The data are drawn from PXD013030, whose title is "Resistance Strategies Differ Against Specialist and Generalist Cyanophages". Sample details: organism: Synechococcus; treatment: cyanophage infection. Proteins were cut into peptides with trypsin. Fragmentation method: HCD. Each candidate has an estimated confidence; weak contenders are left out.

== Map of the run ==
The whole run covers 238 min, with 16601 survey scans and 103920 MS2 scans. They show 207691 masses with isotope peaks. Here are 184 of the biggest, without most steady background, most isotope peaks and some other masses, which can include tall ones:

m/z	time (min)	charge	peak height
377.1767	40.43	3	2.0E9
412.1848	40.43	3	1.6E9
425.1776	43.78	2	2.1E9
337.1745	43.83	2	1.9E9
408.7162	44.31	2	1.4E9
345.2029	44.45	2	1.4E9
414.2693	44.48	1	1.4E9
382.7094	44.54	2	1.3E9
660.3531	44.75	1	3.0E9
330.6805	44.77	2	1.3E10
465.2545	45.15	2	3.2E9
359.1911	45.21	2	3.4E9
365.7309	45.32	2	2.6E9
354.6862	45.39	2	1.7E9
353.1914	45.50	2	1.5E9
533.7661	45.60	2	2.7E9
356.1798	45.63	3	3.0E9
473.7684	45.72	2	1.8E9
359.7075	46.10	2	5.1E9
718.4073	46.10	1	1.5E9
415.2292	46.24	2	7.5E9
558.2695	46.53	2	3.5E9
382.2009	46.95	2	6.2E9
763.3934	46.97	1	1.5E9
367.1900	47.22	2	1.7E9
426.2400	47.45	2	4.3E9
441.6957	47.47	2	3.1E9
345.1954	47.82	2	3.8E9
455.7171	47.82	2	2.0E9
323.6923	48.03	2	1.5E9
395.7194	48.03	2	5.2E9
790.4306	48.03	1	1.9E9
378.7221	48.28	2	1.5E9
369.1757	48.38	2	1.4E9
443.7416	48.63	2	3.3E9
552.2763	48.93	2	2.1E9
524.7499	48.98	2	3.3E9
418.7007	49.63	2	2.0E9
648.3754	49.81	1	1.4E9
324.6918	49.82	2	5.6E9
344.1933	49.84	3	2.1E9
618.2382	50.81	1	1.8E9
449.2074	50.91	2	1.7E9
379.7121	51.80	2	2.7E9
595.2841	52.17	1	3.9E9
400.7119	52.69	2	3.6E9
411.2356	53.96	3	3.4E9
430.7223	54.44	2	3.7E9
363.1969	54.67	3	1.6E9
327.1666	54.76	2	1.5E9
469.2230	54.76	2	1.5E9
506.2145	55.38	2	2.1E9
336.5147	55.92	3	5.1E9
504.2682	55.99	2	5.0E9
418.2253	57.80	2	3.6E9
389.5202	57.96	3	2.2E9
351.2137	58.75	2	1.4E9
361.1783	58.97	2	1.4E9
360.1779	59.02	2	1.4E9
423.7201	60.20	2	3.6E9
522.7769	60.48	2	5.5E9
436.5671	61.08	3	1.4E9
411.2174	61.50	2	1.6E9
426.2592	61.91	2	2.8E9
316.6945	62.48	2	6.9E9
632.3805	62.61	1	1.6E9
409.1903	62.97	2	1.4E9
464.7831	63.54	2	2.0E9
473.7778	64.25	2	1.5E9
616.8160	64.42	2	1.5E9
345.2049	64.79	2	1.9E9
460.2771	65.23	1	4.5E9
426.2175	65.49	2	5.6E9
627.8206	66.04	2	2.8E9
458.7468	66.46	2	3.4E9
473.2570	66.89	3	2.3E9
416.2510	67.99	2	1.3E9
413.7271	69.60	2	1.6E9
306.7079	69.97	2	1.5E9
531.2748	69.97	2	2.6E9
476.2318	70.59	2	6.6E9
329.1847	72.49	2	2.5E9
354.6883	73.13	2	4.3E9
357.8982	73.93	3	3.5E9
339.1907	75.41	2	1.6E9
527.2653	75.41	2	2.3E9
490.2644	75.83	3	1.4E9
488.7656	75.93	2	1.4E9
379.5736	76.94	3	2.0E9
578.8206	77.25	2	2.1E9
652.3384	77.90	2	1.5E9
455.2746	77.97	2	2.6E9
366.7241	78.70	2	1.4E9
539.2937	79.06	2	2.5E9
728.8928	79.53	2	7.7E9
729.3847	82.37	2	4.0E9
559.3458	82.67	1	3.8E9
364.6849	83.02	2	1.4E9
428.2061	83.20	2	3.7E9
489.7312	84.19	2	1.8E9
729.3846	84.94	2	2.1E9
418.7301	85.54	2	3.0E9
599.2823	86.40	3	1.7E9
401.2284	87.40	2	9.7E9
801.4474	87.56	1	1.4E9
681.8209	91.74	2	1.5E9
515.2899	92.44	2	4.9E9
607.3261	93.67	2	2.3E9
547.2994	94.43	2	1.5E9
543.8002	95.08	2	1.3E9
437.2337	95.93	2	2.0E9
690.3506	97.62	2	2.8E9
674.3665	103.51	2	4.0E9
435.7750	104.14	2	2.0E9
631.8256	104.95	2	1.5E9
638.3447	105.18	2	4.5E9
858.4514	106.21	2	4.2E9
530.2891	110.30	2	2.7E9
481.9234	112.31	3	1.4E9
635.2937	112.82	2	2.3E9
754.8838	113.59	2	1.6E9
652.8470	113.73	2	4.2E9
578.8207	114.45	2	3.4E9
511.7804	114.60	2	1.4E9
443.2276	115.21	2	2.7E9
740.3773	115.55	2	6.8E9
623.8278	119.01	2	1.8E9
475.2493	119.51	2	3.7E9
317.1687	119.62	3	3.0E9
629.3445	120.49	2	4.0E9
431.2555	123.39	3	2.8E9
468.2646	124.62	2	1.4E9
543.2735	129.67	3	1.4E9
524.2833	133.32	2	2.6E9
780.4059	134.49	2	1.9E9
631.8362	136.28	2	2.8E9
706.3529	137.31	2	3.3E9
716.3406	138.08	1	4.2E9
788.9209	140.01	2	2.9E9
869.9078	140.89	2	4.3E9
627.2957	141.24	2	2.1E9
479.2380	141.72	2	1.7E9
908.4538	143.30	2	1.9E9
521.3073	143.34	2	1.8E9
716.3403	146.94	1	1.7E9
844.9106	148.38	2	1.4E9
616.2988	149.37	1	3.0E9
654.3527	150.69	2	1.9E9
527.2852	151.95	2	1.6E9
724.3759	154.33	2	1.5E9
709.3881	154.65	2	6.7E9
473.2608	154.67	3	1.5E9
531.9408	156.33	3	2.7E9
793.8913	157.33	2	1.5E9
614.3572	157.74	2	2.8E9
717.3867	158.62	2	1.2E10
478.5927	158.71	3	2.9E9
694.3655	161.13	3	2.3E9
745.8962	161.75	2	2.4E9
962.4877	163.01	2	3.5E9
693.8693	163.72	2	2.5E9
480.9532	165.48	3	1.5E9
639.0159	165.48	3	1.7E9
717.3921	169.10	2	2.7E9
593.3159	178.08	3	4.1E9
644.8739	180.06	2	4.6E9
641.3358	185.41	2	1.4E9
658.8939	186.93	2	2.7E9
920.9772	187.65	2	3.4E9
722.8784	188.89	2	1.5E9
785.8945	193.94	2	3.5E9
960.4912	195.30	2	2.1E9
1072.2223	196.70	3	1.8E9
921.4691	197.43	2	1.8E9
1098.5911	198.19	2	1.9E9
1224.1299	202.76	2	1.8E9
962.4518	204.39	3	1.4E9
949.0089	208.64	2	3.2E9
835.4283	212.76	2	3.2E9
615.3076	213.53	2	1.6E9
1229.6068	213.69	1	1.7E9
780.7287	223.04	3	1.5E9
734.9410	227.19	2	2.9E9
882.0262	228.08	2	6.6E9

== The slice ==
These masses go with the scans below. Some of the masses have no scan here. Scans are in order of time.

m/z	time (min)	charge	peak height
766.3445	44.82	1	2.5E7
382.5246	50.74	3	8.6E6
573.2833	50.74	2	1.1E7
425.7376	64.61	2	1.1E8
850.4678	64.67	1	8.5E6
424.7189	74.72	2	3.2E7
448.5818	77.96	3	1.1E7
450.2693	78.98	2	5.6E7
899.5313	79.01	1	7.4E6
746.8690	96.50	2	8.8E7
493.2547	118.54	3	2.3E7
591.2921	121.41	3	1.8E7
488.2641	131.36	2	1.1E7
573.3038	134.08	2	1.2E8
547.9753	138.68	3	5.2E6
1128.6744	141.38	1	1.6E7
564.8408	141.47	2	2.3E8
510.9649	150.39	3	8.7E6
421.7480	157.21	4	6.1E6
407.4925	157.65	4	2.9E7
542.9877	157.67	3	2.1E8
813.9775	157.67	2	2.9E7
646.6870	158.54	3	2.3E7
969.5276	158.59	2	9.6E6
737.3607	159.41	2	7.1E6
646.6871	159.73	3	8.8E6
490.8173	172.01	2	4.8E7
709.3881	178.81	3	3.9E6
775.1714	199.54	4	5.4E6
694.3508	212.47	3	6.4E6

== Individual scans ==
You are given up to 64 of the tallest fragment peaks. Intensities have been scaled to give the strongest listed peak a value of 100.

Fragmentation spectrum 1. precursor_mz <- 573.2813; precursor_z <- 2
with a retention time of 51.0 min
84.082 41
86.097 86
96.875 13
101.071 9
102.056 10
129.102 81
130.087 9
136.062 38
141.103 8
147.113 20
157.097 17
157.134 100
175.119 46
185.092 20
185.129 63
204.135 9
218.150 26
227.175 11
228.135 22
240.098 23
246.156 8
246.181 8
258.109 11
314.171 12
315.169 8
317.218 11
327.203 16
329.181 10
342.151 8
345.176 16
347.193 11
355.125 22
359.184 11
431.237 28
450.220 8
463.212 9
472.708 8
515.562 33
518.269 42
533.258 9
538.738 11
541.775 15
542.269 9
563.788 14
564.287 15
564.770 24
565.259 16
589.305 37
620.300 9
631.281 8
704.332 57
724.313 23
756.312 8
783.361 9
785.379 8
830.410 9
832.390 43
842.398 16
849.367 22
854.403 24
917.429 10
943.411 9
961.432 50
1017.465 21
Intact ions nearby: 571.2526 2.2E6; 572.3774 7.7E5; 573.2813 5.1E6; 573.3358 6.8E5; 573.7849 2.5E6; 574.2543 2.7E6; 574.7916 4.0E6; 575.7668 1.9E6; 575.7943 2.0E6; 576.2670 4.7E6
Best match: AIEQDASGQAR (prob. 0.99)
Fragment annotation: 86.097 is imm. L/I; 101.071 is imm. Q; 102.056 is imm. E; 157.134 is a2; 175.119 is y1; 185.129 is b2; 240.098 is EQ-H2O internal; 246.156 is y2; 258.109 is EQ internal; 314.171 is b3; 431.237 is y4; 472.708 is y9-NH3 2+; 518.269 is y5; 564.770 is precursor-NH3 2+; 589.305 is y6; 704.332 is y7; 832.390 is y8; 961.432 is y9

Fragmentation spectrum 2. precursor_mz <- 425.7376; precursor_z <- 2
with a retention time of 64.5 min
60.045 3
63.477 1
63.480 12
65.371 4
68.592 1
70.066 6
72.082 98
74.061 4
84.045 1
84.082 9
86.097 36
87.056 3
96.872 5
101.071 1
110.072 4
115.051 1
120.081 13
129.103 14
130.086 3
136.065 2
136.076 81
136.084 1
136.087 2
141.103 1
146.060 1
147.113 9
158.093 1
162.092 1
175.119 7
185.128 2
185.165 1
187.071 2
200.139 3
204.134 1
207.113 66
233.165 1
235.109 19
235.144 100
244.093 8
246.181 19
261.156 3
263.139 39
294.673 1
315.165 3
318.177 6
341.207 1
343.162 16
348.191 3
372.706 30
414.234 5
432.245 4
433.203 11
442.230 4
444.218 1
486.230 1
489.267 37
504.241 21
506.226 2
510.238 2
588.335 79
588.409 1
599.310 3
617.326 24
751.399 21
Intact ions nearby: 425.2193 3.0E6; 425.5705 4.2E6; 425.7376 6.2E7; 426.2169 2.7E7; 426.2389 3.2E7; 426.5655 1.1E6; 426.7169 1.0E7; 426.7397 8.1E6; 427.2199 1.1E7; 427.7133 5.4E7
Best match: VYVGGEVK (prob. 0.99)
Fragment annotation: 72.082 is imm. V; 84.045 is imm. E-H2O; 84.082 is imm. K-NH3; 87.056 is GG-CO internal; 115.051 is GG internal; 129.103 is y1-H2O; 130.086 is y1-NH3; 136.076 is imm. Y; 147.113 is y1; 187.071 is GE internal; 235.144 is a2; 244.093 is GGE internal; 246.181 is y2; 263.139 is b2; 294.673 is y6 2+; 343.162 is VGGE internal; 414.234 is y4-H2O; 432.245 is y4; 489.267 is y5; 588.335 is y6; 751.399 is y7
Likely interfering peptide: SFIADGNK [z=2] - 235.109 is b2; 261.156 is y2; 318.177 is y3; 348.191 is b3; 433.203 is y4; 504.241 is y5; 617.326 is y6

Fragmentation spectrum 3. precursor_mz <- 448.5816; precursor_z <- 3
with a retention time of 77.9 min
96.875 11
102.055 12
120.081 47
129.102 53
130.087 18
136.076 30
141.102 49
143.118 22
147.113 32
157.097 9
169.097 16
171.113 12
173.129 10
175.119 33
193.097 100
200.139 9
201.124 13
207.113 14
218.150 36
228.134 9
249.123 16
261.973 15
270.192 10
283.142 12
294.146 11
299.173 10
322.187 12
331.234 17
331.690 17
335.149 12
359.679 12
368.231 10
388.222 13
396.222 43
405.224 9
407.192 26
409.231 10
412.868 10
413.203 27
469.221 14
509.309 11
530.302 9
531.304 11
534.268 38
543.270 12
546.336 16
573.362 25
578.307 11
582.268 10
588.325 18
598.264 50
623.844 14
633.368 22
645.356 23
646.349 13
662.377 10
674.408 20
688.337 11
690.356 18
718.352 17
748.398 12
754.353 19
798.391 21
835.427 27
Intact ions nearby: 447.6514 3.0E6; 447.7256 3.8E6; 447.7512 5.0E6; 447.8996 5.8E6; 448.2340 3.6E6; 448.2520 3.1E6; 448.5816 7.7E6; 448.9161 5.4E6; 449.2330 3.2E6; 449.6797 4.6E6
Best match: PAGGLISDSVGSRK (prob. 0.99)
Fragment annotation: 129.102 is y1-H2O; 130.087 is y1-NH3; 141.102 is a2; 147.113 is y1; 169.097 is b2; 228.134 is GGL internal; 283.142 is b4; 299.173 is AGGL internal; 368.231 is a5; 396.222 is b5; 509.309 is b6; 531.304 is y10 2+; 546.336 is y5; 588.325 is y12 2+; 623.844 is y13 2+; 633.368 is y6; 748.398 is y7; 798.391 is b9; 835.427 is y8

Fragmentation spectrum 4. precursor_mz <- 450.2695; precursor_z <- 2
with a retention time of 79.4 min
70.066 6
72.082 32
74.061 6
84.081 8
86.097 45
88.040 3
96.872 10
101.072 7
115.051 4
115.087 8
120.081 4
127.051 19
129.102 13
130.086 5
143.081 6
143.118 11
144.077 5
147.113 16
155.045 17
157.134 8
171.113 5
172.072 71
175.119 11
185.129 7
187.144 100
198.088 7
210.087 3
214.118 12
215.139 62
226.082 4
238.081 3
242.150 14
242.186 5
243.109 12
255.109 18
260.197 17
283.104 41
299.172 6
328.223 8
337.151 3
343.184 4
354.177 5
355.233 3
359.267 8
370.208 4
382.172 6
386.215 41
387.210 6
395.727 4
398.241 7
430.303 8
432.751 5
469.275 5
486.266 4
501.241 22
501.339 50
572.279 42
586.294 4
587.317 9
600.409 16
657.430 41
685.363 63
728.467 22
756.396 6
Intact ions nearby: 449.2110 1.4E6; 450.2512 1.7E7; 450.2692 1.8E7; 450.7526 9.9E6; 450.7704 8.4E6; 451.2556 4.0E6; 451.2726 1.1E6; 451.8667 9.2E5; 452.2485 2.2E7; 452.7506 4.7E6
Best match: GNAGVAAVIK (prob. 0.99)
Fragment annotation: 72.082 is imm. V; 84.081 is imm. K-NH3; 86.097 is imm. L/I; 115.087 is AA-CO internal; 129.102 is y1-H2O; 130.086 is y1-NH3; 143.081 is AA internal; 143.118 is VA-CO internal; 144.077 is a2; 147.113 is y1; 155.045 is b2-NH3; 171.113 is VA internal; 172.072 is b2; 226.082 is b3-NH3; 242.150 is VAA internal; 242.186 is y2-H2O; 243.109 is b3; 260.197 is y2; 283.104 is b4-NH3; 299.172 is AGVA internal; 355.233 is AAVI internal; 359.267 is y3; 382.172 is b5-NH3; 430.303 is y4; 501.339 is y5; 600.409 is y6; 657.430 is y7; 728.467 is y8
Likely interfering peptide: TLLADGPGR [z=2] - 175.119 is y1; 215.139 is b2; 328.223 is b3; 386.215 is y4; 501.241 is y5; 572.279 is y6; 685.363 is y7

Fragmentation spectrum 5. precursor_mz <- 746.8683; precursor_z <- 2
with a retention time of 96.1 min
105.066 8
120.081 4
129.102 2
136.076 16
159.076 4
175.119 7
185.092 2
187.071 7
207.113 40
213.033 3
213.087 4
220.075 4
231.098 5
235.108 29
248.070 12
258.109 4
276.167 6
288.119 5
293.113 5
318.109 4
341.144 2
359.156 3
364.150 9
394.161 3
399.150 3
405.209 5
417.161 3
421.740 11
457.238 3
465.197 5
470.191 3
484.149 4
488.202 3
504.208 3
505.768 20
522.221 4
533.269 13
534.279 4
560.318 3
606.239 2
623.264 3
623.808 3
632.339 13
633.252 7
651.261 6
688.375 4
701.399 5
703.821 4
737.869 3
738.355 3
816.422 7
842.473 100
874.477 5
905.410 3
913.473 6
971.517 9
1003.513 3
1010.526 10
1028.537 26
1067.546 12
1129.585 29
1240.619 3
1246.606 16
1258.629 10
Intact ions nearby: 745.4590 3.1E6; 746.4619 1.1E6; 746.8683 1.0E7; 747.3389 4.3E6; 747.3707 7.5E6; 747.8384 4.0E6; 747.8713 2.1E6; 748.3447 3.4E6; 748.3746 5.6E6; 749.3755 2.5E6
Best match: AYETGEPIVQETR (prob. 0.99)
Fragment annotation: 136.076 is imm. Y; 159.076 is TG internal; 175.119 is y1; 187.071 is GE internal; 207.113 is a2; 213.087 is ET-H2O internal; 231.098 is ET internal; 235.108 is b2; 258.109 is QE internal; 276.167 is y2; 288.119 is ETG internal; 293.113 is YE internal; 341.144 is QET-H2O internal; 359.156 is QET internal; 364.150 is b3; 394.161 is YET internal; 405.209 is y3; 417.161 is ETGE internal; 421.740 is y7 2+; 465.197 is b4; 504.208 is b5-H2O; 505.768 is y9-H2O 2+; 522.221 is b5; 533.269 is y4; 623.264 is a6; 632.339 is y5; 633.252 is b6-H2O; 651.261 is b6; 737.869 is precursor-H2O 2+; 738.355 is precursor-NH3 2+; 842.473 is y7; 971.517 is y8; 1010.526 is y9-H2O; 1028.537 is y9; 1129.585 is y10; 1240.619 is y11-H2O; 1258.629 is y11

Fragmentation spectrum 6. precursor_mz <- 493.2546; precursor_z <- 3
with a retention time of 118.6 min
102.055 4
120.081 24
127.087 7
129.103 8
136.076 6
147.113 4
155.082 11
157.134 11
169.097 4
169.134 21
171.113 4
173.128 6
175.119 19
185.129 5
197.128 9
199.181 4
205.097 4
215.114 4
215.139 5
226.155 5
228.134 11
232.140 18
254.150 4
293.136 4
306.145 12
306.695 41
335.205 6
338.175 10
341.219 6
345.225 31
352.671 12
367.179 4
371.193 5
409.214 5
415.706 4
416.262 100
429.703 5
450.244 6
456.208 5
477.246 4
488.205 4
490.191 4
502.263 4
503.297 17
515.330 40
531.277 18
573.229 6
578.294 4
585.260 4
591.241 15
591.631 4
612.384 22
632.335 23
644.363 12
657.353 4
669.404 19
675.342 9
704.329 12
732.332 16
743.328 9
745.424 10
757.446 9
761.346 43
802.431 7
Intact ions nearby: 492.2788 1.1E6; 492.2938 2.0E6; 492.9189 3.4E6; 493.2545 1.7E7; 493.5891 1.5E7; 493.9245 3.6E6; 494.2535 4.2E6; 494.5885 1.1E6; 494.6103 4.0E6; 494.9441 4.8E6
Best match: SDREPFLESQLR selected as M+1 (prob. 0.99)
Fragment annotation: 102.055 is imm. E; 120.081 is imm. F; 175.119 is y1; 293.136 is b5 2+; 416.262 is y3; 488.205 is b4; 503.297 is y4; 585.260 is b5; 632.335 is y5; 732.332 is b6; 745.424 is y6

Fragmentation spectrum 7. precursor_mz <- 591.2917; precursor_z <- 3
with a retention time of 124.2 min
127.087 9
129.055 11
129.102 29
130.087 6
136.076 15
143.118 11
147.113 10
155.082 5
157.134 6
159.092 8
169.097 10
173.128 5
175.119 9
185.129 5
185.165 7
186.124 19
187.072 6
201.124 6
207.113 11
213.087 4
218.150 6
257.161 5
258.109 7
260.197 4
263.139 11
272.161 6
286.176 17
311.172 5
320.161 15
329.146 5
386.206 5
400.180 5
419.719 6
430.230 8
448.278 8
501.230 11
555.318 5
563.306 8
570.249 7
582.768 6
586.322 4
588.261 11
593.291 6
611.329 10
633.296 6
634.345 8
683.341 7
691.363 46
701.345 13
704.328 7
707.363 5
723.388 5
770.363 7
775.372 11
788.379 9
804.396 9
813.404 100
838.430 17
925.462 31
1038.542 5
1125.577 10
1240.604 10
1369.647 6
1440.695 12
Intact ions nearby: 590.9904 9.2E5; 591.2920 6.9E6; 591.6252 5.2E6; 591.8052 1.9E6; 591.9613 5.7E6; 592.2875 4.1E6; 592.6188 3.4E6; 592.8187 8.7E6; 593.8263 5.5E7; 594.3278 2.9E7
Best match: no confident match

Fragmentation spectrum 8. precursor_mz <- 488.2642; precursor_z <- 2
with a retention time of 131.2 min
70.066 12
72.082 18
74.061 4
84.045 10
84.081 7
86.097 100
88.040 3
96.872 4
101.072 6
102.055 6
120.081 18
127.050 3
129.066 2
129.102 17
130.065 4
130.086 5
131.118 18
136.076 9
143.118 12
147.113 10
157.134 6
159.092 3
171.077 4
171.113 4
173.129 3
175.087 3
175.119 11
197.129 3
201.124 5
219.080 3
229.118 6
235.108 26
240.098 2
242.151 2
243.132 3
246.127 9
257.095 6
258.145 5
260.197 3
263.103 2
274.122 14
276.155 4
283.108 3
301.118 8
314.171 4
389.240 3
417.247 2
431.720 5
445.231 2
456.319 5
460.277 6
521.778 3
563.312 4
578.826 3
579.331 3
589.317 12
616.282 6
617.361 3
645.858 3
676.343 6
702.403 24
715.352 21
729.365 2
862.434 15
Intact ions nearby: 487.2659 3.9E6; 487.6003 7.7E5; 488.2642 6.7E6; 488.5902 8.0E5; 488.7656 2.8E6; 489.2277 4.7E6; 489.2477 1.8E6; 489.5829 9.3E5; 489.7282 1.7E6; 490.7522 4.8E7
Best match: LC[Carbamidomethyl]LEALEK (prob. 0.99)
Fragment annotation: 84.045 is imm. E-H2O; 84.081 is imm. K-NH3; 86.097 is imm. L/I; 102.055 is imm. E; 129.102 is y1-H2O; 130.086 is y1-NH3; 147.113 is y1; 246.127 is a2; 258.145 is y2-H2O; 274.122 is b2; 276.155 is y2; 314.171 is LEA internal; 389.240 is y3; 431.720 is y7 2+; 460.277 is y4; 589.317 is y5; 702.403 is y6; 862.434 is y7

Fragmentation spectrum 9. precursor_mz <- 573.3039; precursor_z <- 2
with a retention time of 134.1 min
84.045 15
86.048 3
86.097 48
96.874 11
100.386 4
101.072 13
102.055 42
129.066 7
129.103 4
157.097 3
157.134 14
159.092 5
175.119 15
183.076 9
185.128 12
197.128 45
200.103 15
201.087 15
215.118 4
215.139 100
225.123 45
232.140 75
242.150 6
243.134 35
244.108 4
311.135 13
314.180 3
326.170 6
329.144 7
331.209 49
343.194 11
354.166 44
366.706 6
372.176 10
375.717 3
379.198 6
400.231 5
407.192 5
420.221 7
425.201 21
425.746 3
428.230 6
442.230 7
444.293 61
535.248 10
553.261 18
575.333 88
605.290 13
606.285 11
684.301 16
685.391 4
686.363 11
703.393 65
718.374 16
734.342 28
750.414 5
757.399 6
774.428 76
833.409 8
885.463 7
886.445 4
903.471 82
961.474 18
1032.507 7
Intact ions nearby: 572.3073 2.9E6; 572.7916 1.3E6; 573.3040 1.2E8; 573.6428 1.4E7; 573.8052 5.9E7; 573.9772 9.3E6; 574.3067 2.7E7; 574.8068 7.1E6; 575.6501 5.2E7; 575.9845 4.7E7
Best match: ELEAQMLVGR (prob. 0.99)
Fragment annotation: 84.045 is imm. E-H2O; 86.097 is imm. L/I; 101.072 is imm. Q; 102.055 is a1; 129.103 is VG-CO internal; 157.097 is VG internal; 175.119 is y1; 183.076 is EA-H2O internal; 200.103 is AQ internal; 201.087 is EA internal; 215.139 is a2; 225.123 is b2-H2O; 232.140 is y2; 243.134 is b2; 311.135 is EAQ-H2O internal; 314.180 is y3-NH3; 329.144 is EAQ internal; 331.209 is y3; 354.166 is b3-H2O; 372.176 is b3; 425.201 is b4-H2O; 442.230 is LEAQ internal; 444.293 is y4; 553.261 is b5-H2O; 575.333 is y5; 684.301 is b6-H2O; 686.363 is y6-NH3; 703.393 is y6; 757.399 is y7-NH3; 774.428 is y7; 885.463 is y8-H2O; 886.445 is y8-NH3; 903.471 is y8

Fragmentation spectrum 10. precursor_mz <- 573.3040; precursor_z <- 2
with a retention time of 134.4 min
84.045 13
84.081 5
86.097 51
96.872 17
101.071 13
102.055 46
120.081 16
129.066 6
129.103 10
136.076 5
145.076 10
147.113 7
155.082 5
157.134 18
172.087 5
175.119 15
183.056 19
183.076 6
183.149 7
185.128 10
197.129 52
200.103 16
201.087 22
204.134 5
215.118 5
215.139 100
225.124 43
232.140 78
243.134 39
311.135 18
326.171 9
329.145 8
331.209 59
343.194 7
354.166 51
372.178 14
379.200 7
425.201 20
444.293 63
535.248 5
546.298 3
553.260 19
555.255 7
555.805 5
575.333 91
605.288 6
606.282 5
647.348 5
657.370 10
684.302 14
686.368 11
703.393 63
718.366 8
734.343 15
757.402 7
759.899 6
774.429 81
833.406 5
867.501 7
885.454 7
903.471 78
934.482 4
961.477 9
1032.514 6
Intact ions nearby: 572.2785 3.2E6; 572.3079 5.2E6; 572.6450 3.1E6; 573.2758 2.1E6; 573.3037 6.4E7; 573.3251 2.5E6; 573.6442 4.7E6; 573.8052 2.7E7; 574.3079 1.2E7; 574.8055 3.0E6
Same precursor as scan 9 and at about the same time. Shared peaks include that scan's y1, y2, y3, y4, y5, y6, y7 and y8.
Best match: ELEAQMLVGR (prob. 0.99)
Fragment annotation: 84.045 is imm. E-H2O; 86.097 is imm. L/I; 101.071 is imm. Q; 102.055 is a1; 175.119 is y1; 183.076 is EA-H2O internal; 200.103 is AQ internal; 201.087 is EA internal; 215.139 is a2; 225.124 is b2-H2O; 232.140 is y2; 243.134 is b2; 311.135 is EAQ-H2O internal; 329.145 is EAQ internal; 331.209 is y3; 354.166 is b3-H2O; 372.178 is b3; 425.201 is b4-H2O; 444.293 is y4; 553.260 is b5-H2O; 575.333 is y5; 684.302 is b6-H2O; 686.368 is y6-NH3; 703.393 is y6; 757.402 is y7-NH3; 774.429 is y7; 885.454 is y8-H2O; 903.471 is y8

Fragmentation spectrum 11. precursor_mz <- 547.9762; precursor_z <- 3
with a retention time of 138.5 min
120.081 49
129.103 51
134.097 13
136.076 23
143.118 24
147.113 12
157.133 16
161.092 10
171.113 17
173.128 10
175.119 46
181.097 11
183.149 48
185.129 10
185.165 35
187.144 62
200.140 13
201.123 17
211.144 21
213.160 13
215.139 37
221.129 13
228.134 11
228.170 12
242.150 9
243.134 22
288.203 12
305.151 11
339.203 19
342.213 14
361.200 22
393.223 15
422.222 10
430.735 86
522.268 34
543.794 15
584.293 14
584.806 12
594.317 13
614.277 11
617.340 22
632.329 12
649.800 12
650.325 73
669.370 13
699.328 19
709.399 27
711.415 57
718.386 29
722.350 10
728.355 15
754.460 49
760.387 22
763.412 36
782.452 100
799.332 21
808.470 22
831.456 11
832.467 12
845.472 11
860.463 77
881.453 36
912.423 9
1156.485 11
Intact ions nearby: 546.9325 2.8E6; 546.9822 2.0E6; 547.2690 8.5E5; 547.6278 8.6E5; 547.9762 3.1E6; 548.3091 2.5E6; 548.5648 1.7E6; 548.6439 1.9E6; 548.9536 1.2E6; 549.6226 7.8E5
Best match: LREAIAGAPLQEAFR (prob. 0.99)
Fragment annotation: 120.081 is imm. F; 175.119 is y1; 242.150 is IAG internal; 339.203 is PLQ internal; 393.223 is y3; 422.222 is y7-NH3 2+; 430.735 is y7 2+; 522.268 is y4; 650.325 is y5; 711.415 is b7; 754.460 is a8; 763.412 is y6; 782.452 is b8; 860.463 is y7

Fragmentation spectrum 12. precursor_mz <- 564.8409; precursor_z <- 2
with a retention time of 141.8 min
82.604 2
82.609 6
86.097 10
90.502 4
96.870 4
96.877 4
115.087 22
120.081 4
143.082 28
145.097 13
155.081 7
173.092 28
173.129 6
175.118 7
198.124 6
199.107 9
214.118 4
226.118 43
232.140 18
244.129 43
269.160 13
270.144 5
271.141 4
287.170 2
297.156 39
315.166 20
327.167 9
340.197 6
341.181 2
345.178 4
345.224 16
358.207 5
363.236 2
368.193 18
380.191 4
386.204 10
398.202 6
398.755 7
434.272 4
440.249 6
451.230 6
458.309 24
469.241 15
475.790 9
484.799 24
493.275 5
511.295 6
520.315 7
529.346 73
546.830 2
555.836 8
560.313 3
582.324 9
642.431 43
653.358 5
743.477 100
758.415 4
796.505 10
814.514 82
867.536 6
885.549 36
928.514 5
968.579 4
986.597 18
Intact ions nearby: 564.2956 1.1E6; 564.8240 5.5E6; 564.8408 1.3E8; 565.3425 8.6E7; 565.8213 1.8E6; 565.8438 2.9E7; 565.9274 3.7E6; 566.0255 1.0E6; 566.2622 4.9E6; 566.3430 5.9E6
Best match: AATAATIALLGR (prob. 0.99)
Fragment annotation: 86.097 is imm. L/I; 115.087 is a2; 143.082 is b2; 145.097 is AT-CO internal; 155.081 is AT-H2O internal; 173.092 is AT internal; 175.118 is y1; 226.118 is b3-H2O; 232.140 is y2; 244.129 is b3; 287.170 is a4; 297.156 is b4-H2O; 315.166 is b4; 345.178 is TAAT internal; 345.224 is y3; 358.207 is a5; 363.236 is y7-H2O 2+; 368.193 is b5-H2O; 386.204 is b5; 398.755 is y8-H2O 2+; 434.272 is y9-H2O 2+; 458.309 is y4; 469.241 is b6-H2O; 484.799 is y10-H2O 2+; 520.315 is y11-H2O 2+; 529.346 is y5; 555.836 is precursor-H2O 2+; 582.324 is b7-H2O; 642.431 is y6; 653.358 is b8-H2O; 743.477 is y7; 796.505 is y8-H2O; 814.514 is y8; 867.536 is y9-H2O; 885.549 is y9; 968.579 is y10-H2O; 986.597 is y10

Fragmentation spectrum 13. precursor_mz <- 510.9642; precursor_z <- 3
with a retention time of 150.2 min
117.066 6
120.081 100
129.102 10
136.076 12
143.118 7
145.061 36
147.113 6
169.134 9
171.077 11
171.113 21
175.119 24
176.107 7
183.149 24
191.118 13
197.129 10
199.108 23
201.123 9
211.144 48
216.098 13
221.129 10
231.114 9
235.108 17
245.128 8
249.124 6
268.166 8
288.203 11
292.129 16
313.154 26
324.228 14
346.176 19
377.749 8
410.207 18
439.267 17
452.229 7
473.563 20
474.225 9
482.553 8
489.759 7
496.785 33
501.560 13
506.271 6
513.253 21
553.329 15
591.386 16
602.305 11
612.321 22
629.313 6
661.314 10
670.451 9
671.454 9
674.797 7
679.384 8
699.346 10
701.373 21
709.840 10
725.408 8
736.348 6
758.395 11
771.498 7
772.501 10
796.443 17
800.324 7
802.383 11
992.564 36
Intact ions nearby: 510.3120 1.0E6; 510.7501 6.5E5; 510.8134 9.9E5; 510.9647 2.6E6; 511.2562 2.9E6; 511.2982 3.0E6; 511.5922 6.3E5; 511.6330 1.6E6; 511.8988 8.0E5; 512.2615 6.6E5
Best match: SGAPLLPVAIVNSHR (prob. 0.99)
Fragment annotation: 117.066 is a2; 145.061 is b2; 175.119 is y1; 216.098 is b3; 268.166 is PVA internal; 313.154 is b4; 324.228 is PLL internal; 439.267 is y12 3+; 496.785 is y9 2+; 513.253 is y4; 553.329 is y10 2+; 591.386 is PLLPVA internal; 612.321 is y5; 725.408 is y6; 796.443 is y7; 992.564 is y9

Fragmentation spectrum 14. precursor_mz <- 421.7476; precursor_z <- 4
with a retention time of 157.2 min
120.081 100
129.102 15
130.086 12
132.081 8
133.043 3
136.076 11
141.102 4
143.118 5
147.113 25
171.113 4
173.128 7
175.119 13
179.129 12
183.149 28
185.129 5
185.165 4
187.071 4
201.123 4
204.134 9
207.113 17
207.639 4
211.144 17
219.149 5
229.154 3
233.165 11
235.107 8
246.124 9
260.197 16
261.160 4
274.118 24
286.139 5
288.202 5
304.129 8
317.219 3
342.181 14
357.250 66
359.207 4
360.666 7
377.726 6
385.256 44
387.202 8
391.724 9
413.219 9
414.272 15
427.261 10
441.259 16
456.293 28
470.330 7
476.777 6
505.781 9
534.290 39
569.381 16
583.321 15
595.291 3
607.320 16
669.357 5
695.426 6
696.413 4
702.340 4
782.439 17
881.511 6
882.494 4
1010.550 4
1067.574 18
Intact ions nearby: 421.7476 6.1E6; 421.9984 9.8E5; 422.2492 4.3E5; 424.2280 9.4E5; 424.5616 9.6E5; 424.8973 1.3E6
Best match: [Carbamidomethyl]-KPKEELVADFLPLK (prob. 0.30); else KPK[Carbamidomethyl]EELVADFLPLK (prob. 0.25); else K[Carbamidomethyl]PKEELVADFLPLK (prob. 0.05); else KPKE[Carbamidomethyl]ELVADFLPLK (prob. 0.05); else another sequence or form (prob. 0.35)
The peaks do not settle the modification site.
Fragment annotation for the first candidate: 120.081 is imm. F; 129.102 is y1-H2O; 130.086 is y1-NH3; 143.118 is VA-CO internal; 147.113 is y1; 171.113 is VA internal; 179.129 is y3 2+; 183.149 is LP-CO internal; 187.071 is AD internal; 211.144 is LP internal; 233.165 is FL-CO internal; 260.197 is y2; 261.160 is FL internal; 286.139 is VAD internal; 357.250 is y3; 391.724 is b6 2+; 441.259 is b7 2+; 470.330 is y4; 476.777 is b8 2+; 534.290 is b9 2+; 669.357 is b5; 782.439 is b6; 881.511 is b7; 1067.574 is b9

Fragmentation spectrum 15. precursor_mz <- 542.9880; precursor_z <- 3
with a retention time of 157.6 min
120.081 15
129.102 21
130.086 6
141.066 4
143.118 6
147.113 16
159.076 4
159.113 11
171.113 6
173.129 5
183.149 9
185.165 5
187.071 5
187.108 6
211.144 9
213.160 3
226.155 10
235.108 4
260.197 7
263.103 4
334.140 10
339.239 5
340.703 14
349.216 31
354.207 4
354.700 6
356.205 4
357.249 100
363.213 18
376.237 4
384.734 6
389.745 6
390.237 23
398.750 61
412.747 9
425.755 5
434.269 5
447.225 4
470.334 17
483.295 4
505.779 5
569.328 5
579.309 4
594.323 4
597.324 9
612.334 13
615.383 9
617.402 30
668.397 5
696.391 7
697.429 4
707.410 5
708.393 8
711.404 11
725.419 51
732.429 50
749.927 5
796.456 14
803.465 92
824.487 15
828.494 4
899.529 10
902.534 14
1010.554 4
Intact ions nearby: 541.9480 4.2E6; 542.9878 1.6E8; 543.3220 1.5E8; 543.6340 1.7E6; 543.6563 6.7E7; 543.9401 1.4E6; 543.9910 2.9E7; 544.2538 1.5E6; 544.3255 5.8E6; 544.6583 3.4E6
Best match: KPKEELVADFLPLK (prob. 0.99)
Fragment annotation: 120.081 is imm. F; 129.102 is y1-H2O; 130.086 is y1-NH3; 143.118 is VA-CO internal; 147.113 is y1; 159.076 is AD-CO internal; 171.113 is VA internal; 183.149 is LP-CO internal; 185.165 is LV-CO internal; 187.071 is AD internal; 211.144 is LP internal; 213.160 is LV internal; 226.155 is b2; 235.108 is DF-CO internal; 260.197 is y2; 263.103 is DF internal; 334.140 is ADF internal; 339.239 is y3-H2O; 354.207 is b6-H2O 2+; 354.700 is b6-NH3 2+; 357.249 is y3; 363.213 is b6 2+; 412.747 is b7 2+; 447.225 is ADFL internal; 470.334 is y4; 483.295 is b4; 505.779 is b9 2+; 579.309 is b10 2+; 594.323 is b5-H2O; 597.324 is PKEEL internal; 612.334 is b5; 617.402 is y5; 696.391 is PKEELV internal; 697.429 is a6; 707.410 is b6-H2O; 708.393 is b6-NH3; 725.419 is b6; 732.429 is y6; 749.927 is y13 2+; 803.465 is y7; 824.487 is b7; 902.534 is y8; 1010.554 is b9

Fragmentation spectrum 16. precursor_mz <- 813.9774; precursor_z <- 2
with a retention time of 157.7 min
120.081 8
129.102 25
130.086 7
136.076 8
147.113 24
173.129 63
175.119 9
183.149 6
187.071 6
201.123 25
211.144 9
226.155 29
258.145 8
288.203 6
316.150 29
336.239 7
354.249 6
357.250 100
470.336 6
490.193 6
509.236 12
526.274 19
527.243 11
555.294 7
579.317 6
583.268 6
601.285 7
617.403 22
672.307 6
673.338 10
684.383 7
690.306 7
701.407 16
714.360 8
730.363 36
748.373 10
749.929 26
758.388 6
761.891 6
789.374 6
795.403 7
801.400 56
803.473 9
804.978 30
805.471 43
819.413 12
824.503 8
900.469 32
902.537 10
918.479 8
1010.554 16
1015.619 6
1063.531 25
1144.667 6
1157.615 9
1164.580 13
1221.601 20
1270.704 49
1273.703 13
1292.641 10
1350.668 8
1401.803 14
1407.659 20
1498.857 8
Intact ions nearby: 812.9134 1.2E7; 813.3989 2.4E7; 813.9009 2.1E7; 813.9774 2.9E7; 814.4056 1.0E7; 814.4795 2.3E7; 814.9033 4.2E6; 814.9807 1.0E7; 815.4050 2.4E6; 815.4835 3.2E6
Same neutral mass as scan 15, in a different charge state and at about the same time. Shared peaks include scan 15's b10 2+, y1, y3, y4, y5, y7, y8 and y13 2+.
Best match: KPKEELVADFLPLK (prob. 0.99)
Fragment annotation: 120.081 is imm. F; 129.102 is y1-H2O; 130.086 is y1-NH3; 147.113 is y1; 183.149 is LP-CO internal; 187.071 is AD internal; 211.144 is LP internal; 226.155 is b2; 258.145 is KE internal; 336.239 is b3-H2O; 354.249 is b3; 357.250 is y3; 470.336 is y4; 579.317 is b10 2+; 617.403 is y5; 684.383 is b12 2+; 701.407 is y12 2+; 749.929 is y13 2+; 803.473 is y7; 804.978 is precursor-H2O 2+; 805.471 is precursor-NH3 2+; 902.537 is y8; 1010.554 is b9; 1015.619 is y9; 1144.667 is y10; 1157.615 is b10; 1270.704 is b11; 1273.703 is y11; 1401.803 is y12; 1498.857 is y13

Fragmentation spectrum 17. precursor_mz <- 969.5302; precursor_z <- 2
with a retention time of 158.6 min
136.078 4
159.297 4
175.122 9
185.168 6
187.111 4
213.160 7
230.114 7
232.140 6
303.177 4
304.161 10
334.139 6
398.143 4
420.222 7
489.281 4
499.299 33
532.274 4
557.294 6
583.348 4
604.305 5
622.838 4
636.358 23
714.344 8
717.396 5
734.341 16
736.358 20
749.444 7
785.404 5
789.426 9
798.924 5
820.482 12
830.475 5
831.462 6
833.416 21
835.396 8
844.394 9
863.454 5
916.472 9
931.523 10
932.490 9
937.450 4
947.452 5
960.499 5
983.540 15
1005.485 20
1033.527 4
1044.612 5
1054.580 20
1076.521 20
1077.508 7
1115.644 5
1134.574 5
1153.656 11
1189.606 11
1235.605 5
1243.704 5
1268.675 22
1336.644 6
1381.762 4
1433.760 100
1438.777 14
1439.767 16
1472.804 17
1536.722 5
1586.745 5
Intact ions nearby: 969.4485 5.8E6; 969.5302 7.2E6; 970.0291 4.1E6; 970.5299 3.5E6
Best match: VLESAGIDVAYAIHPVAGR (prob. 0.99)
Fragment annotation: 136.078 is imm. Y; 175.122 is y1; 185.168 is a2; 213.160 is b2; 232.140 is y2; 303.177 is y3; 499.299 is y5; 557.294 is b6; 636.358 is y6; 749.444 is y7; 785.404 is b8; 798.924 is y16 2+; 820.482 is y8; 863.454 is y17 2+; 983.540 is y9; 1054.580 is y10; 1153.656 is y11; 1189.606 is b12; 1268.675 is y12; 1381.762 is y13; 1438.777 is y14; 1439.767 is b14

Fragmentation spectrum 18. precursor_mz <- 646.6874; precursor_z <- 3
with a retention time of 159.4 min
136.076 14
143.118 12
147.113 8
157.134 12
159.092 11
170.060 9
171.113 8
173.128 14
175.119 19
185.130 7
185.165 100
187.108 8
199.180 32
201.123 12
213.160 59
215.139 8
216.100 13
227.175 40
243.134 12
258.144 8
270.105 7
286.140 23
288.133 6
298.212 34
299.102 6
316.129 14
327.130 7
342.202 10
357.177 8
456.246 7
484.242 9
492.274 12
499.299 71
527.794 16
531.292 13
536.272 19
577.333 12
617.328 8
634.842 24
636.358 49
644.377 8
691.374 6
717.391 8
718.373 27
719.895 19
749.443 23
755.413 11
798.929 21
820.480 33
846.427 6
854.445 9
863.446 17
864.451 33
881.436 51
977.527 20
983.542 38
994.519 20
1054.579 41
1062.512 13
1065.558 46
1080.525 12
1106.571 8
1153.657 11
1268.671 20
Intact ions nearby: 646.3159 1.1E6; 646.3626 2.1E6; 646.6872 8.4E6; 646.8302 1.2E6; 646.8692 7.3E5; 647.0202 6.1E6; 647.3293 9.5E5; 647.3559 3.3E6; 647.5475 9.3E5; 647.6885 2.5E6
Same neutral mass as scan 17, in a different charge state. Recurring here: that scan's y7, y8, y9, y10, y11, y12, y16 2+ and y17 2+.
Best match: VLESAGIDVAYAIHPVAGR (prob. 0.99)
Fragment annotation: 136.076 is imm. Y; 143.118 is GI-CO internal; 157.134 is AI-CO internal; 171.113 is GI internal; 175.119 is y1; 185.130 is AI internal; 185.165 is a2; 213.160 is b2; 215.139 is LE-CO internal; 216.100 is SAG internal; 243.134 is LE internal; 286.140 is GID internal; 342.202 is b3; 357.177 is AGID internal; 492.274 is y9 2+; 499.299 is y5; 527.794 is y10 2+; 577.333 is y11 2+; 634.842 is y12 2+; 636.358 is y6; 719.895 is y14 2+; 749.443 is y7; 755.413 is y15 2+; 798.929 is y16 2+; 820.480 is y8; 854.445 is y17-H2O 2+; 863.446 is y17 2+; 983.542 is y9; 1054.579 is y10; 1153.657 is y11; 1268.671 is y12

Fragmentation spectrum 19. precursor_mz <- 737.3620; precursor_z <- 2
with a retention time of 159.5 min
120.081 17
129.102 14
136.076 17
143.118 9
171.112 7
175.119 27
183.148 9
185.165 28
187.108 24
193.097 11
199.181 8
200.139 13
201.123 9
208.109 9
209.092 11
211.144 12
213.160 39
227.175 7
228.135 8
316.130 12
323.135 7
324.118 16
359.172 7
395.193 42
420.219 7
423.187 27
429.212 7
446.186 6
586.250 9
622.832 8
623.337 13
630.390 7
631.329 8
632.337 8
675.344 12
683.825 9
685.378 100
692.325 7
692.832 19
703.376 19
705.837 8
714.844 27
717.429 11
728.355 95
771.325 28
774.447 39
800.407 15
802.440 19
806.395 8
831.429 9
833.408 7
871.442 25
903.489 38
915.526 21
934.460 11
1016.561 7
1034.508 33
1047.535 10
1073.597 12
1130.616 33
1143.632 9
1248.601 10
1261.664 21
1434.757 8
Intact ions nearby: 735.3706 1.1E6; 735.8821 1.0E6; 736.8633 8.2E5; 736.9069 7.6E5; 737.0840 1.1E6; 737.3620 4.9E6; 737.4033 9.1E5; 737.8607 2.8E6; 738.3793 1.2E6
Best match: QPDVYADPWNLR (prob. 0.99)
Fragment annotation: 136.076 is imm. Y; 175.119 is y1; 208.109 is b2-H2O; 209.092 is b2-NH3; 323.135 is b3-H2O; 324.118 is b3-NH3; 423.187 is b4-NH3; 586.250 is b5-NH3; 685.378 is y5; 728.355 is precursor-H2O 2+; 771.325 is b7-H2O; 800.407 is y6; 871.442 is y7; 1034.508 is y8; 1248.601 is y10

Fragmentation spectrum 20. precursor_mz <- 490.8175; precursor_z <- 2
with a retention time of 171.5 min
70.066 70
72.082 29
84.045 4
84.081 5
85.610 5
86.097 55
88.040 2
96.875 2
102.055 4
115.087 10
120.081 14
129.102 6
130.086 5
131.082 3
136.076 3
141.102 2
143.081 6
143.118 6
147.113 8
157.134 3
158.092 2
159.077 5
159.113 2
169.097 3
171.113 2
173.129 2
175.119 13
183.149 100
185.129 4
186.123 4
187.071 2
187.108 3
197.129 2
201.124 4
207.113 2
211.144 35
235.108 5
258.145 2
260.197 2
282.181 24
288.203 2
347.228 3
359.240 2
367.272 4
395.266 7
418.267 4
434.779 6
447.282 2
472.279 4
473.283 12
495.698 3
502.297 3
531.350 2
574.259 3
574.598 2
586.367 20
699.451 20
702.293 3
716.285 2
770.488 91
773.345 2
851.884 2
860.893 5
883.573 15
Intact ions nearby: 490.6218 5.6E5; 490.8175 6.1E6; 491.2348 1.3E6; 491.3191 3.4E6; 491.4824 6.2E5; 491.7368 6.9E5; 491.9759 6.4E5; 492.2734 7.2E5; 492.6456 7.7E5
Best match: PIALLNALR (prob. 0.99)
Fragment annotation: 70.066 is imm. P; 86.097 is imm. L/I; 157.134 is IA-CO internal; 158.092 is y1-NH3; 175.119 is y1; 183.149 is a2; 185.129 is IA internal; 211.144 is b2; 282.181 is b3; 288.203 is y2; 359.240 is y3; 367.272 is a4; 395.266 is b4; 473.283 is y4; 586.367 is y5; 699.451 is y6; 770.488 is y7; 883.573 is y8

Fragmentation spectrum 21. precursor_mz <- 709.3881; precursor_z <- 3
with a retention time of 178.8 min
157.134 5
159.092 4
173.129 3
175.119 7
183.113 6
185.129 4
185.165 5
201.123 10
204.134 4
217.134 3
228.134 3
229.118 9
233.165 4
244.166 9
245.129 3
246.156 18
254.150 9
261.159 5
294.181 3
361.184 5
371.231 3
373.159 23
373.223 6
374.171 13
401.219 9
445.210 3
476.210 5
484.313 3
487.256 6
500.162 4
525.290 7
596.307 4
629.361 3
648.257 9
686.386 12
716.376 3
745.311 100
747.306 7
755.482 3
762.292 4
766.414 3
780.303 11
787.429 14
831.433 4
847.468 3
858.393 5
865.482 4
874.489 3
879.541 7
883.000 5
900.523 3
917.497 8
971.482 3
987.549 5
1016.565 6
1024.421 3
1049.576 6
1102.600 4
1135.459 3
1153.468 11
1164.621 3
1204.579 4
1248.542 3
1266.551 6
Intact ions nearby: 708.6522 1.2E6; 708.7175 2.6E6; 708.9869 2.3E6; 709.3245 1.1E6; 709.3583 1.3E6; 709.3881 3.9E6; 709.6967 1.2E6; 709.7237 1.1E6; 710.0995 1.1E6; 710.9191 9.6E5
Best match: EVMPPVLVNSASLTGSGQLPK selected as M+2 (prob. 0.99)
Fragment annotation: 201.123 is a2; 229.118 is b2; 244.166 is y2; 629.361 is y6; 686.386 is y7; 766.414 is b7; 787.429 is y8; 847.468 is b8-H2O; 865.482 is b8; 874.489 is y18-NH3 2+; 883.000 is y18 2+; 900.523 is y9; 987.549 is y10

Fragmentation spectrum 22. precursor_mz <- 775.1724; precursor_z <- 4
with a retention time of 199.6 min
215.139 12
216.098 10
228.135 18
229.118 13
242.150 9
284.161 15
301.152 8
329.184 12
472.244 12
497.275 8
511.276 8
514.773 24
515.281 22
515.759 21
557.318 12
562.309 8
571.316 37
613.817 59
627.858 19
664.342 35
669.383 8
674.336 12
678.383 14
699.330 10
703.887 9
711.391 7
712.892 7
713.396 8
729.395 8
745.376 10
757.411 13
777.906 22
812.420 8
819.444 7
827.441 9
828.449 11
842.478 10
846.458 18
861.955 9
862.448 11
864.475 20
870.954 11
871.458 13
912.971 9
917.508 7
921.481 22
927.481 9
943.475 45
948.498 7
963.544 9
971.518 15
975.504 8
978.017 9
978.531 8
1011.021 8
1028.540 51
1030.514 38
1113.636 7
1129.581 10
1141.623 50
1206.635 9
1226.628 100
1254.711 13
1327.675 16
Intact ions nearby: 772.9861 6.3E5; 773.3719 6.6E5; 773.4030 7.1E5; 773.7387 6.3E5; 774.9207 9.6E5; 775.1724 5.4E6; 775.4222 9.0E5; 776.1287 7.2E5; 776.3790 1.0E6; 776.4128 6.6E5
Best match: LSRPSTSLEGLLTSVNLTPVSPTAYAQHR selected as M+2 (prob. 0.99)
Fragment annotation: 215.139 is LT internal; 228.135 is NL internal; 284.161 is PVS internal; 301.152 is SVN internal; 329.184 is NLT internal; 472.244 is y8 2+; 511.276 is y4; 514.773 is b10 2+; 515.759 is y9 2+; 562.309 is b11-H2O 2+; 571.316 is b11 2+; 613.817 is y11 2+; 627.858 is b12 2+; 664.342 is y12 2+; 669.383 is b13-H2O 2+; 674.336 is y5; 678.383 is b13 2+; 712.892 is b14-H2O 2+; 713.396 is b14-H2O 2+ M+1; 729.395 is b7; 745.376 is y6; 777.906 is y14 2+; 819.444 is b16-H2O 2+; 827.441 is y15 2+; 828.449 is b16 2+; 842.478 is b8; 861.955 is y16-H2O 2+; 862.448 is y16-NH3 2+; 870.954 is y16 2+; 871.458 is y16 2+ M+1; 912.971 is y17-NH3 2+; 921.481 is y17 2+; 943.475 is y8; 971.518 is b9; 978.017 is y18 2+; 1028.540 is b10; 1030.514 is y9; 1113.636 is a11; 1129.581 is y10; 1141.623 is b11; 1226.628 is y11; 1254.711 is b12; 1327.675 is y12

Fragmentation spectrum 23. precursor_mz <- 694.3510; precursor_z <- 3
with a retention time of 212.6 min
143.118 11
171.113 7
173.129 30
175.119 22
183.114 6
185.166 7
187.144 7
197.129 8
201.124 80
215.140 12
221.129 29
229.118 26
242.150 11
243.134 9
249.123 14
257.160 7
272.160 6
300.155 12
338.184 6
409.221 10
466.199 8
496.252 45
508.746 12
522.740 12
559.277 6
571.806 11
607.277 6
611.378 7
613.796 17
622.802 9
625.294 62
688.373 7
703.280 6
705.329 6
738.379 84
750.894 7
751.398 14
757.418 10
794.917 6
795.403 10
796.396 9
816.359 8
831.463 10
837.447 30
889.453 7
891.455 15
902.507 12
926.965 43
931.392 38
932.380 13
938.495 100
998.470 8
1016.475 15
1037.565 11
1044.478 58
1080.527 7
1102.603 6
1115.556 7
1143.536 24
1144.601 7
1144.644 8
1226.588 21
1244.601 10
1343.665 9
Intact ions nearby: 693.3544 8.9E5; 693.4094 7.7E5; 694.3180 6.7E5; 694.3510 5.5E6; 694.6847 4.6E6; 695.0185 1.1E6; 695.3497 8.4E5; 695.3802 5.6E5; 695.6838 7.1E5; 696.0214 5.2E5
Best match: DIAMDRDNLVTVIESAYR (prob. 0.99)
Fragment annotation: 175.119 is y1; 201.124 is a2; 215.140 is IE-CO internal; 229.118 is b2; 243.134 is IE internal; 272.160 is a3; 300.155 is b3; 338.184 is y2; 409.221 is y3; 466.199 is b8 2+; 496.252 is y4; 522.740 is b9 2+; 613.796 is b11-H2O 2+; 622.802 is b11 2+; 625.294 is y5; 738.379 is y6; 837.447 is y7; 891.455 is y15 2+; 926.965 is y16 2+; 931.392 is b8; 938.495 is y8; 1037.565 is y9; 1044.478 is b9; 1115.556 is a10; 1143.536 is b10; 1226.588 is b11-H2O; 1244.601 is b11; 1343.665 is b12

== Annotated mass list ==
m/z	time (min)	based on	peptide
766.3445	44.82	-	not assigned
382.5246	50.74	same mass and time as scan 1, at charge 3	AIEQDASGQAR
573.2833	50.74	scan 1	AIEQDASGQAR
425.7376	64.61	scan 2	VYVGGEVK
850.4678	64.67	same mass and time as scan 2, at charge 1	VYVGGEVK
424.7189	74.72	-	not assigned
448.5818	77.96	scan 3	PAGGLISDSVGSRK
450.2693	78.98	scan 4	GNAGVAAVIK
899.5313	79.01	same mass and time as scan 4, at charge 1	GNAGVAAVIK
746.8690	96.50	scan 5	AYETGEPIVQETR
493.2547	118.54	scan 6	SDREPFLESQLR selected as M+1
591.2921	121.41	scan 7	not assigned
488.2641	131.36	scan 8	LC[Carbamidomethyl]LEALEK
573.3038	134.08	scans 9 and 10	ELEAQMLVGR
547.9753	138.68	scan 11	LREAIAGAPLQEAFR
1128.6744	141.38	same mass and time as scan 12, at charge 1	AATAATIALLGR
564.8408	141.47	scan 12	AATAATIALLGR
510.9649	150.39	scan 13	SGAPLLPVAIVNSHR
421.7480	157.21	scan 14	[Carbamidomethyl]-KPKEELVADFLPLK (only a guess)
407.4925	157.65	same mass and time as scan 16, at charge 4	KPKEELVADFLPLK
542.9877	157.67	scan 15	KPKEELVADFLPLK
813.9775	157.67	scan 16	KPKEELVADFLPLK
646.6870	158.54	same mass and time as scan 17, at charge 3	VLESAGIDVAYAIHPVAGR
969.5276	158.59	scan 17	VLESAGIDVAYAIHPVAGR
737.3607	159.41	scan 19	QPDVYADPWNLR
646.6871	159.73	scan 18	VLESAGIDVAYAIHPVAGR
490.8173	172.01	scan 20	PIALLNALR
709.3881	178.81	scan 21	EVMPPVLVNSASLTGSGQLPK selected as M+2
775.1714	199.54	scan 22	LSRPSTSLEGLLTSVNLTPVSPTAYAQHR selected as M+2
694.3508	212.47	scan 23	DIAMDRDNLVTVIESAYR